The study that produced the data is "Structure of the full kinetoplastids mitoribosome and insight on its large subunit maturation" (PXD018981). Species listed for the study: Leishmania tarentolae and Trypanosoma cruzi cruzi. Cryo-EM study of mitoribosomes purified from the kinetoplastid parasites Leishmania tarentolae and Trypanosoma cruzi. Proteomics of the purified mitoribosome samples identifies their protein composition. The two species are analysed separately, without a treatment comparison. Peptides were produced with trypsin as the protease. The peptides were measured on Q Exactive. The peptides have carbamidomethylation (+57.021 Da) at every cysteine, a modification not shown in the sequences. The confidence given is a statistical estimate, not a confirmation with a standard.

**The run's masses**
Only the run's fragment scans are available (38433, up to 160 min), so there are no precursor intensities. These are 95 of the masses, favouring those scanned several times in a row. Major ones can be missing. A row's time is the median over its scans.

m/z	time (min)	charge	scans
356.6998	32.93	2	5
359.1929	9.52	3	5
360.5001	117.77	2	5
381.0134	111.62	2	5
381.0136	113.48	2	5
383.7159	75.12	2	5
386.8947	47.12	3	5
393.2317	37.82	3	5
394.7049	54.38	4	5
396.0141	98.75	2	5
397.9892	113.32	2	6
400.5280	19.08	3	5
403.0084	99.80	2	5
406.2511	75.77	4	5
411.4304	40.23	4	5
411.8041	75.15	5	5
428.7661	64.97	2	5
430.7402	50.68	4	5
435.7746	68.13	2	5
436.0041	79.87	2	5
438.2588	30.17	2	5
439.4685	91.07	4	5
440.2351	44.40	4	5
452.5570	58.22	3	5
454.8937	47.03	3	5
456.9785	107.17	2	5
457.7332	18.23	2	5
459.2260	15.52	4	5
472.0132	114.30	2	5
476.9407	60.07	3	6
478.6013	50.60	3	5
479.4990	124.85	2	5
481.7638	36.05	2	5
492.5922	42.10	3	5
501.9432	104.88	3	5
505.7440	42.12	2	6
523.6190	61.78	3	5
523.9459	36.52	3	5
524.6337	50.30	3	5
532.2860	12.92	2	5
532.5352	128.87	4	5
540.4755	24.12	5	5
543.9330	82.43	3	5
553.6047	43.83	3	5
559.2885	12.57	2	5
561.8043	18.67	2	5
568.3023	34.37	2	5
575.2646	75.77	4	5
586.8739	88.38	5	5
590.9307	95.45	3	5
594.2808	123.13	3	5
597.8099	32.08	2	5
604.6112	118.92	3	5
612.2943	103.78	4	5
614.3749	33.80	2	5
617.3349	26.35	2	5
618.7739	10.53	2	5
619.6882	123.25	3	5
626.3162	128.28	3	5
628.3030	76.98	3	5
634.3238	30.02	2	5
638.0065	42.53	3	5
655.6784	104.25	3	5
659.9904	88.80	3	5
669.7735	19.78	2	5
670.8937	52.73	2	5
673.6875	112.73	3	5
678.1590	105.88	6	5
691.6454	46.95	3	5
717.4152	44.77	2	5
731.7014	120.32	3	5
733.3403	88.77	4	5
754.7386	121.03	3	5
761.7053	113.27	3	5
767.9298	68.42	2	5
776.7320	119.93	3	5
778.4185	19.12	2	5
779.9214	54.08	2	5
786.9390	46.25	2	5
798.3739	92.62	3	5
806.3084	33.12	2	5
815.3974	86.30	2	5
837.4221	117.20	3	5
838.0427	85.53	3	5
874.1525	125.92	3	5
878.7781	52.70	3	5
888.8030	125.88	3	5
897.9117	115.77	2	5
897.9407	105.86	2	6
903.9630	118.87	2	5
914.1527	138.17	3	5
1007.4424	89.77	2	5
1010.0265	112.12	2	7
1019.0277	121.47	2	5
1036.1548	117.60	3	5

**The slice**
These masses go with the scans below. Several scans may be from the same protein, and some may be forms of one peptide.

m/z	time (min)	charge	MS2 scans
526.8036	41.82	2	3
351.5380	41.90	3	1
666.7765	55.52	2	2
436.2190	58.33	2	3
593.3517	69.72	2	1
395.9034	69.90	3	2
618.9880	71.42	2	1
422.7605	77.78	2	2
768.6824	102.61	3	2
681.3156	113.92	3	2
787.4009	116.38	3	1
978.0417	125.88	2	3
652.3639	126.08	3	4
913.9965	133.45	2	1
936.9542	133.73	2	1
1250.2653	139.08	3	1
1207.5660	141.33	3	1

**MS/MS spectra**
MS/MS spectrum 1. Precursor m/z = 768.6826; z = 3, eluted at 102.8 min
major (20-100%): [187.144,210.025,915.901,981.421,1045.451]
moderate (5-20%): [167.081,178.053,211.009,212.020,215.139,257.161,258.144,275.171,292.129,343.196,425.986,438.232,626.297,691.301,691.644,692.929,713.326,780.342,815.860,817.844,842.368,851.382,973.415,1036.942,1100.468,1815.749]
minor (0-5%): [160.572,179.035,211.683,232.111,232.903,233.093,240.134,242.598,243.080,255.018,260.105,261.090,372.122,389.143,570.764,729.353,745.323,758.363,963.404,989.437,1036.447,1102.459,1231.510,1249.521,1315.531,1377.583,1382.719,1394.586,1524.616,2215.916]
Fragment assignments: 187.14 a2; 215.14 b2; 232.11 int(QM-CO); 233.09 int(ME-CO); 243.08 int(ME-H2O); 257.16 y2-H2O; 258.14 y2-NH3; 260.11 int(QM); 261.09 int(ME); 275.17 y2; 292.13 int(YQ); 343.20 b3; 438.23 y3; 626.30 y5; 713.33 y6; 780.34 y13 2+; 815.86 y14 2+; 842.37 y7; 851.38 y15 2+; 915.90 y16 2+; 973.42 y8; 981.42 y17 2+; 1036.45 y18-H2O 2+; 1036.94 y18-NH3 2+; 1045.45 y18 2+; 1102.46 y9
Assignment: TIQMEAAARTEEMESGMYQK
How sure: high
From: Large ribosomal subunit protein uL4m (Tc00.1047053504149.130, Q4DUP9, Trypanosoma cruzi)

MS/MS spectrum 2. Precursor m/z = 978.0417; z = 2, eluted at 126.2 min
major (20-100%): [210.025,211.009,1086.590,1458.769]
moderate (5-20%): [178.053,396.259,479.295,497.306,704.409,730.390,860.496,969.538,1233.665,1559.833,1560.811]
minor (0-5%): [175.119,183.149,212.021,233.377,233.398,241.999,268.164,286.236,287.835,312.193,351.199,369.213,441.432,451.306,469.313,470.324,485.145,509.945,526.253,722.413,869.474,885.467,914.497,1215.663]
Fragment assignments: 175.12 y1; 268.16 int(GPL); 312.19 int(PLT); 369.21 int(GPLT); 396.26 b4; 469.31 a5; 479.30 b5-H2O; 497.31 b5; 704.41 y6; 722.41 b7; 860.50 y8; 869.47 b8; 885.47 y16 2+; 969.54 prec-NH3 2+; 1086.59 y10; 1215.66 y11-H2O; 1233.67 y11; 1458.77 y13; 1559.83 y14
Assignment: KGPLTPQFPEGVPFTAIR
How sure: fairly high
From: Uncharacterized protein (C4B63_17g129c, A0A2V2VKQ3, Trypanosoma cruzi)

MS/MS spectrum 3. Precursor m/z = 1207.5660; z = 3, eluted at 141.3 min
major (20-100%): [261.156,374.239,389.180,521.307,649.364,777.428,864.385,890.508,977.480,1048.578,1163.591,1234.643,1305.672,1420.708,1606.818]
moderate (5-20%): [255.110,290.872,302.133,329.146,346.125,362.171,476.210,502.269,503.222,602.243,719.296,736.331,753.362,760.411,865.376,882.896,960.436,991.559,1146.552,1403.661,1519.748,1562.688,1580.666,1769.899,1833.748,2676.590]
Fragment assignments: 261.16 y3; 302.13 int(SVD); 329.15 int(VDN); 346.13 int(TDE); 362.17 b3; 374.24 y4; 389.18 int(PYQ); 476.21 b4; 502.27 int(PYQL); 503.22 int(NPYQ); 521.31 y5; 649.36 y6; 719.30 b6-NH3; 736.33 b6; 760.41 y7-NH3; 777.43 y7; 864.39 b7; 890.51 y8; 960.44 b8-NH3; 977.48 b8; 991.56 y9; 1048.58 y10; 1163.59 y11; 1234.64 y12; 1305.67 y13; 1403.66 y14-NH3; 1420.71 y14; 1519.75 y15; 1562.69 b13-NH3; 1606.82 y16; 1769.90 y17
Assignment: FVDNPYQLWTDEANASYSVDAADGTIQQFIGGK
How sure: high
From: Large ribosomal subunit protein uL4m (Tc00.1047053504149.130, Q4DUP9, Trypanosoma cruzi)

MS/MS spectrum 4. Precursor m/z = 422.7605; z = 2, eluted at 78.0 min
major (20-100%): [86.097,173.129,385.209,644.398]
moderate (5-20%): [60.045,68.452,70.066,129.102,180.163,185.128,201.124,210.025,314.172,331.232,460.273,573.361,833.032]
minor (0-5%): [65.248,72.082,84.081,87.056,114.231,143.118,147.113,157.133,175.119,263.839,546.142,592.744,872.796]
Fragment assignments: 60.05 a1; 84.08 immonium K-NH3; 86.10 immonium L/I; 129.10 y1-H2O; 147.11 y1; 157.13 int(LA-CO); 173.13 a2; 185.13 int(LA); 201.12 b2; 314.17 int(ALE); 331.23 y3; 385.21 int(ALEA); 460.27 y4; 573.36 y5; 644.40 y6
Assignment: SLALEAIK
How sure: high
From: Uncharacterized protein (C3747_64g725c, A0A2V2WK72, Trypanosoma cruzi)

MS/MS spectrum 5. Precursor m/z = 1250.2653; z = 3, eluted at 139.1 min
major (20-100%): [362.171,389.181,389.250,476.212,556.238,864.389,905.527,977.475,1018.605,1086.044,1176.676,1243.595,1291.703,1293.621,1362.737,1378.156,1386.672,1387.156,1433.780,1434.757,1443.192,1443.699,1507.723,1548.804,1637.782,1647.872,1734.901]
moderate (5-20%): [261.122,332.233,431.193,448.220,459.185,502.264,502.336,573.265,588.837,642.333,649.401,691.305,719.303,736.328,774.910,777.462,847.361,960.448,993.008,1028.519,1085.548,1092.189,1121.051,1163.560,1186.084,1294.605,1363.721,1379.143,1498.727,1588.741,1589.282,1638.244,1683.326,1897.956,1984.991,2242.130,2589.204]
Relative to scan 3, this peptide measures about 128.10 Da heavier. Recurring here: scan 3's b3, b4, b6, b7 and b8. Moved by the same mass: that scan's y3 to 389.25 (y4 here), y4 to 502.34 (y5 here), y5 to 649.40 (y6 here), y6 to 777.46 (y7 here), y7 to 905.53 (y8 here).
Fragment assignments: 261.12 int(PY); 332.23 y3; 362.17 b3; 389.18 int(PYQ); 389.25 y4; 448.22 a4; 459.19 b4-NH3; 476.21 b4; 502.26 int(PYQL); 502.34 y5; 556.24 b5-NH3; 573.27 b5; 588.84 y11 2+; 649.40 y6; 719.30 b6-NH3; 736.33 b6; 774.91 y15 2+; 777.46 y7; 847.36 b7-NH3; 864.39 b7; 905.53 y8; 960.45 b8-NH3; 977.48 b8; 993.01 y19 2+; 1018.61 y9; 1028.52 y20 2+; 1085.55 y21 2+; 1086.04 y21 2+ iso1; 1121.05 y22 2+; 1163.56 b9; 1176.68 y11; 1291.70 y12; 1293.62 y25 2+; 1362.74 y13; 1378.16 y26-NH3 2+; 1386.67 y26 2+; 1433.78 y14; 1443.19 y27 2+; 1443.70 y27 2+ iso1; 1498.73 y28-NH3 2+; 1548.80 y15; 1588.74 y29 2+; 1647.87 y16; 1734.90 y17; 1897.96 y18; 1984.99 y19
Assignment: FVDNPYQLWTDEANASYSVDAADGTIQQFIGGKK
How sure: high
From: Large ribosomal subunit protein uL4m (Tc00.1047053504149.130, Q4DUP9, Trypanosoma cruzi)

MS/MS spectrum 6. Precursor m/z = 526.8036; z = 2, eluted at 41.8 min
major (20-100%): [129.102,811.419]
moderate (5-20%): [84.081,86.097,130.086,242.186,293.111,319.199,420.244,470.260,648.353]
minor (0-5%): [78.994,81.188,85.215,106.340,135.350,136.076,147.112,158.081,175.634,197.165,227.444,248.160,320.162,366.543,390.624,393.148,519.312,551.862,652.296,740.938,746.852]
Fragment assignments: 84.08 immonium K-NH3; 86.10 immonium L/I; 129.10 y1-H2O; 130.09 y1-NH3; 136.08 immonium Y; 147.11 y1; 242.19 b2; 248.16 y2; 319.20 y3; 420.24 y4; 470.26 y8 2+; 519.31 y5; 648.35 y6; 811.42 y7
Assignment: LKYEVTATK
How sure: high
From: Uncharacterized protein (C3747_64g725c, A0A2V2WK72, Trypanosoma cruzi)

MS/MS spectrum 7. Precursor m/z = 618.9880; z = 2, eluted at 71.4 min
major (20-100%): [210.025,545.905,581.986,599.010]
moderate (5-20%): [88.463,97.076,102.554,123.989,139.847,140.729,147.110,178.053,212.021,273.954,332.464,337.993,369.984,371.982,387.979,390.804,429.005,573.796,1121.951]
Fragment assignments: no assignments
Assignment: not identified

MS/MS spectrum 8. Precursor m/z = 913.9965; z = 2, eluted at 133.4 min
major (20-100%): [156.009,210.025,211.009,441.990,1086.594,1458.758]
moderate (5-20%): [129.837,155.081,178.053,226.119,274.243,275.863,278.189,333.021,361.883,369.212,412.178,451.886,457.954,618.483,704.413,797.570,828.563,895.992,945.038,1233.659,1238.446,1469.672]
Relative to scan 2, the neutral mass is about 128.09 Da lighter. Shared peaks include that scan's y6, y10, y11 and y13. Shifted by that mass: scan 2's b5 to 369.21 (b4 here).
Fragment assignments: 155.08 b2; 369.21 b4; 704.41 y6; 1086.59 y10; 1233.66 y11; 1458.76 y13
Assignment: GPLTPQFPEGVPFTAIR
How sure: fairly high
From: Uncharacterized protein (C4B63_17g129c, A0A2V2VKQ3, Trypanosoma cruzi)

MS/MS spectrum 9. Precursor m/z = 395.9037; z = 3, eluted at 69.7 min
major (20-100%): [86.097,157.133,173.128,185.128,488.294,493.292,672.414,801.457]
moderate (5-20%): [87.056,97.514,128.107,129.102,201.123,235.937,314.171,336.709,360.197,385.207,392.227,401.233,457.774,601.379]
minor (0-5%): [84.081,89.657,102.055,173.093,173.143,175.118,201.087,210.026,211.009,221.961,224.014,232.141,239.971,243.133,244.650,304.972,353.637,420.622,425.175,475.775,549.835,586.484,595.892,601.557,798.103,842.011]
Relative to scan 4, the neutral mass is about 341.18 Da heavier. Shared peaks include scan 4's b2. Shifted by that mass: that scan's y1 to 488.29 (y4 here), y3 to 672.41 (y6 here), y4 to 801.46 (y7 here).
Fragment assignments: 84.08 immonium K-NH3; 86.10 immonium L/I; 102.06 immonium E; 157.13 int(LA-CO); 173.09 int(EA-CO); 173.13 a2; 175.12 y1; 185.13 int(LA); 201.09 int(EA); 201.12 b2; 232.14 y2; 243.13 int(LE); 244.65 y4 2+; 314.17 int(ALE); 336.71 y6 2+; 360.20 y3; 385.21 int(ALEA); 392.23 y7-H2O 2+; 401.23 y7 2+; 457.77 y8 2+; 488.29 y4; 493.29 y9 2+; 549.84 y10 2+; 601.38 y5; 672.41 y6; 801.46 y7
Assignment: SLALEAIKQGR
How sure: high
From: Uncharacterized protein (C3747_64g725c, A0A2V2WK72, Trypanosoma cruzi)

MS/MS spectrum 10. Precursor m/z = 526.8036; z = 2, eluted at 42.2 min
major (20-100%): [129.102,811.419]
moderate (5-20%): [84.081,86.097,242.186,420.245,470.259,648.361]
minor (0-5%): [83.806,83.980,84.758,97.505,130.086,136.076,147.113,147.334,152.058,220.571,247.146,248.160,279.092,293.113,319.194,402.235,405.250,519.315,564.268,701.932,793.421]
The same precursor as scan 6 and at about the same time. The peaks in common include scan 6's y1, y2, y3, y4, y5, y6, y7 and y8 2+.
Fragment assignments: 84.08 immonium K-NH3; 86.10 immonium L/I; 129.10 y1-H2O; 130.09 y1-NH3; 136.08 immonium Y; 147.11 y1; 242.19 b2; 248.16 y2; 293.11 int(YE); 319.19 y3; 402.24 y4-H2O; 405.25 b3; 420.25 y4; 470.26 y8 2+; 519.32 y5; 648.36 y6; 811.42 y7
Assignment: LKYEVTATK
How sure: high
From: Uncharacterized protein (C3747_64g725c, A0A2V2WK72, Trypanosoma cruzi)

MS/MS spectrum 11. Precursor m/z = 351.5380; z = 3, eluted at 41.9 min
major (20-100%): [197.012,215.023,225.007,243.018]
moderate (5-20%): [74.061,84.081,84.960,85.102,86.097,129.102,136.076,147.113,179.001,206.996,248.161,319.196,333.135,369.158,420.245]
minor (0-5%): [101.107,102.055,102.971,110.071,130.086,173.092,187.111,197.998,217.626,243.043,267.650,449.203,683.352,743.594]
Same neutral mass as scan 6, in a different charge state and at about the same time. Recurring here: scan 6's y1, y2, y3 and y4.
Fragment assignments: 74.06 y1 2+; 84.08 immonium K-NH3; 86.10 immonium L/I; 101.11 immonium K; 102.06 immonium E; 129.10 y1-H2O; 130.09 y1-NH3; 136.08 immonium Y; 147.11 y1; 248.16 y2; 267.65 b4 2+; 319.20 y3; 420.25 y4
Assignment: LKYEVTATK
How sure: fairly high
From: Uncharacterized protein (C3747_64g725c, A0A2V2WK72, Trypanosoma cruzi)

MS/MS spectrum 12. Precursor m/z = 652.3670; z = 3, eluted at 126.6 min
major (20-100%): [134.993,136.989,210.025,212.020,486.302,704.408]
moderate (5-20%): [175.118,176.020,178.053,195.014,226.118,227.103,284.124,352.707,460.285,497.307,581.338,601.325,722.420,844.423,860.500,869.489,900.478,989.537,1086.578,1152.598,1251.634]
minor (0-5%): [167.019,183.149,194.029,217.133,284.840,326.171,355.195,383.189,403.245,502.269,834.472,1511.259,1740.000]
Same neutral mass as scan 2, at another charge and at about the same time. Recurring here: that scan's b5, b7, b8, y1, y6, y8 and y10.
Fragment assignments: 175.12 y1; 284.12 int(PEG); 352.71 y6 2+; 383.19 int(PEGV); 460.29 y4; 497.31 b5; 704.41 y6; 722.42 b7; 860.50 y8; 869.49 b8; 989.54 y9; 1086.58 y10; 1152.60 b11
Assignment: KGPLTPQFPEGVPFTAIR
How sure: fairly high
From: Uncharacterized protein (C4B63_17g129c, A0A2V2VKQ3, Trypanosoma cruzi)

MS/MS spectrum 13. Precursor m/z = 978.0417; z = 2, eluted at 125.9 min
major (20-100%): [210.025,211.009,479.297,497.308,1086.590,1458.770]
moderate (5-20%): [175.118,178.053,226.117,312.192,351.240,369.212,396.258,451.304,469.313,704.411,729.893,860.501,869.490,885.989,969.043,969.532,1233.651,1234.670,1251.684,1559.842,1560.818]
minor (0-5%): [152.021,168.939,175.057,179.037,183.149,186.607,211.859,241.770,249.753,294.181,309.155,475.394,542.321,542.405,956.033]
Same precursor as scan 2 and at about the same time. The peaks in common include that scan's b8, y1, y6, y8, y10, y11, y13 and y14.
Fragment assignments: 175.12 y1; 226.12 int(PQ); 294.18 int(PLT-H2O); 312.19 int(PLT); 369.21 int(GPLT); 396.26 b4; 469.31 a5; 479.30 b5-H2O; 497.31 b5; 704.41 y6; 729.89 y13 2+; 860.50 y8; 869.49 b8; 969.04 prec-H2O 2+; 969.53 prec-NH3 2+; 1086.59 y10; 1233.65 y11; 1234.67 b12-NH3; 1251.68 b12; 1458.77 y13; 1559.84 y14
Assignment: KGPLTPQFPEGVPFTAIR
How sure: fairly high
From: Uncharacterized protein (C4B63_17g129c, A0A2V2VKQ3, Trypanosoma cruzi)

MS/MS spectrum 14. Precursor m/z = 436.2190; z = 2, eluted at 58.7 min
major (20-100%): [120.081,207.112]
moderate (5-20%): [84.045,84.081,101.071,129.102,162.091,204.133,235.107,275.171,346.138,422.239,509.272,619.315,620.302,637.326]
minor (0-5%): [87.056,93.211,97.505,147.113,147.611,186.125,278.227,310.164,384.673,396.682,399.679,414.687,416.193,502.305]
Fragment assignments: 84.05 immonium Q-NH3; 84.08 immonium K-NH3; 101.07 immonium Q; 120.08 immonium F; 129.10 y1-H2O; 147.11 y1; 186.13 y2-H2O; 204.13 y2; 207.11 a2; 235.11 b2; 275.17 y3; 310.16 y6-H2O 2+; 346.14 b3-NH3; 422.24 y4; 509.27 y5; 619.32 y6-H2O; 620.30 y6-NH3; 637.33 y6
Assignment: SFQSFAGK
How sure: high
From: Uncharacterized protein (C4B63_17g129c, A0A2V2VKQ3, Trypanosoma cruzi)

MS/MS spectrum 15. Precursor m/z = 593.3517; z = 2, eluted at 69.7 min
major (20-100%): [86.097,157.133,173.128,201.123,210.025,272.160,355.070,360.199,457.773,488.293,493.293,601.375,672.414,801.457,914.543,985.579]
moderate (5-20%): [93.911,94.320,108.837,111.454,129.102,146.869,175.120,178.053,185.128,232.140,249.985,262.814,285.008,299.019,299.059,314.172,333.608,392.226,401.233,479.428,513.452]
Same neutral mass as scan 9, at another charge and at about the same time. Shared peaks include that scan's y3, y4, y5, y6, y7, y7 2+, y8 2+ and y9 2+.
Fragment assignments: 86.10 immonium L/I; 157.13 int(LA-CO); 173.13 a2; 175.12 y1; 185.13 int(LA); 201.12 b2; 232.14 y2; 272.16 b3; 314.17 int(ALE); 360.20 y3; 392.23 y7-H2O 2+; 401.23 y7 2+; 457.77 y8 2+; 488.29 y4; 493.29 y9 2+; 601.38 y5; 672.41 y6; 801.46 y7; 914.54 y8; 985.58 y9
Assignment: SLALEAIKQGR
How sure: high
From: Uncharacterized protein (C3747_64g725c, A0A2V2WK72, Trypanosoma cruzi)

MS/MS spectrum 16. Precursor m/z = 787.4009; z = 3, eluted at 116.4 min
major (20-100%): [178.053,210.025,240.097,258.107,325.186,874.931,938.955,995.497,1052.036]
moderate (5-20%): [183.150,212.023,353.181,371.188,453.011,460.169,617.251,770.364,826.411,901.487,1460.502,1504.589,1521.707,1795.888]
Fragment assignments: 240.10 b2-H2O; 258.11 b2; 353.18 b3-H2O; 371.19 b3; 826.41 y13 2+; 874.93 y14 2+; 901.49 y7; 938.96 y16 2+; 995.50 b17 2+; 1052.04 y18 2+; 1521.71 y12-NH3
Assignment: EQILGAPITCNFDYNPRPVR
How sure: fairly high
From: Uncharacterized protein (C3747_64g725c, A0A2V2WK72, Trypanosoma cruzi)

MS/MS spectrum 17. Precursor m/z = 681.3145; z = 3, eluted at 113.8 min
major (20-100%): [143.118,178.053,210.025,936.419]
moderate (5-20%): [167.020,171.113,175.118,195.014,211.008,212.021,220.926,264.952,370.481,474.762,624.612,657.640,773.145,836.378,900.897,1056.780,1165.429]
Fragment assignments: no assignments
Assignment: no confident match

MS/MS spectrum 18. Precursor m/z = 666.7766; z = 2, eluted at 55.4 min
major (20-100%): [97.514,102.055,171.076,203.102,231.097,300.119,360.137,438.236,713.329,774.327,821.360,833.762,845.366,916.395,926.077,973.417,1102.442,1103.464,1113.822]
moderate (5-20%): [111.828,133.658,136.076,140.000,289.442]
Against scan 1, the neutral mass is about 971.49 Da lighter. Recurring here: that scan's y3, y6, y8 and y9.
Fragment assignments: 102.06 immonium E; 136.08 immonium Y; 203.10 a2; 231.10 b2; 360.14 b3; 438.24 y3; 713.33 y6; 973.42 y8; 1102.44 y9
Assignment: TEEMESGMYQK
How sure: fairly high
From: Large ribosomal subunit protein uL4m (Tc00.1047053504149.130, Q4DUP9, Trypanosoma cruzi)

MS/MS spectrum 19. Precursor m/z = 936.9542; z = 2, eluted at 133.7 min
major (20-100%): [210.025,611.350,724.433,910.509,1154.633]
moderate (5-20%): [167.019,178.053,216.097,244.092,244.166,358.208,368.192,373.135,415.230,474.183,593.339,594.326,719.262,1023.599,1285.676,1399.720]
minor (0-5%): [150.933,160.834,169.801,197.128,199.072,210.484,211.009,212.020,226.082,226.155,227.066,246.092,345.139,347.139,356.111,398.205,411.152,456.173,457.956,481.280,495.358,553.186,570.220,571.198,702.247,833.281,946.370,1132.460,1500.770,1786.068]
Fragment assignments: 197.13 int(PV); 216.10 a2; 226.08 b2-H2O; 226.16 y2-H2O; 227.07 b2-NH3; 244.09 b2; 244.17 y2; 246.09 int(NM); 345.14 a3; 347.14 int(TNM); 356.11 b3-NH3; 358.21 y3; 368.19 int(PVGN); 373.14 b3; 398.21 y4-NH3; 415.23 y4; 456.17 b4-H2O; 474.18 b4; 570.22 b5-H2O; 571.20 b5-NH3; 594.33 y6-NH3; 611.35 y6; 702.25 b6-NH3; 719.26 b6; 724.43 y7; 833.28 b7-NH3; 910.51 y8; 946.37 b8-NH3; 1023.60 y9; 1154.63 y10; 1285.68 y11; 1399.72 y12; 1500.77 y13
Assignment: NEETNMMLWIPVGNPK
How sure: high
From: Uncharacterized protein (C3747_64g725c, A0A2V2WK72, Trypanosoma cruzi)

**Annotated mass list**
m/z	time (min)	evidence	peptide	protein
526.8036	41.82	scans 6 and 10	LKYEVTATK	Uncharacterized protein (A0A2V2WK72)
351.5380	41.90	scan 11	LKYEVTATK	Uncharacterized protein (A0A2V2WK72)
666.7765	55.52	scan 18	TEEMESGMYQK	Large ribosomal subunit protein uL4m (Q4DUP9)
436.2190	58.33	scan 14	SFQSFAGK	Uncharacterized protein (A0A2V2VKQ3)
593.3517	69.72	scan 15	SLALEAIKQGR	Uncharacterized protein (A0A2V2WK72)
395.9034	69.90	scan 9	SLALEAIKQGR	Uncharacterized protein (A0A2V2WK72)
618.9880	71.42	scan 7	unlabelled	-
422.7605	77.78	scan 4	SLALEAIK	Uncharacterized protein (A0A2V2WK72)
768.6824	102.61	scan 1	TIQMEAAARTEEMESGMYQK	Large ribosomal subunit protein uL4m (Q4DUP9)
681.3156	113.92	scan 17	unlabelled	-
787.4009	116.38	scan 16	EQILGAPITCNFDYNPRPVR	Uncharacterized protein (A0A2V2WK72)
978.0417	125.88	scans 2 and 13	KGPLTPQFPEGVPFTAIR	Uncharacterized protein (A0A2V2VKQ3)
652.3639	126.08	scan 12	KGPLTPQFPEGVPFTAIR	Uncharacterized protein (A0A2V2VKQ3)
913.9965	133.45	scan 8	GPLTPQFPEGVPFTAIR	Uncharacterized protein (A0A2V2VKQ3)
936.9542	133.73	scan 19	NEETNMMLWIPVGNPK	Uncharacterized protein (A0A2V2WK72)
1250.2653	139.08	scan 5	FVDNPYQLWTDEANASYSVDAADGTIQQFIGGKK	Large ribosomal subunit protein uL4m (Q4DUP9)
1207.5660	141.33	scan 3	FVDNPYQLWTDEANASYSVDAADGTIQQFIGGK	Large ribosomal subunit protein uL4m (Q4DUP9)

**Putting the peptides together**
- Scans 1, 3, 5 and 18: 4 peptides of Large ribosomal subunit protein uL4m (Tc00.1047053504149.130, Q4DUP9, Trypanosoma cruzi). These scans cover residues 399-452 of its 459 residues.
- Scans 2, 8, 12, 13 and 14: 3 peptides of Uncharacterized protein (C4B63_17g129c, A0A2V2VKQ3, Trypanosoma cruzi). These scans cover residues 93-118 of its 142 residues.
- Scans 4, 6, 9, 10, 11, 15, 16 and 19: 5 peptides of Uncharacterized protein (C3747_64g725c, A0A2V2WK72, Trypanosoma cruzi). These scans cover residues 32-42, 51-70 and 95-119 of its 144 residues.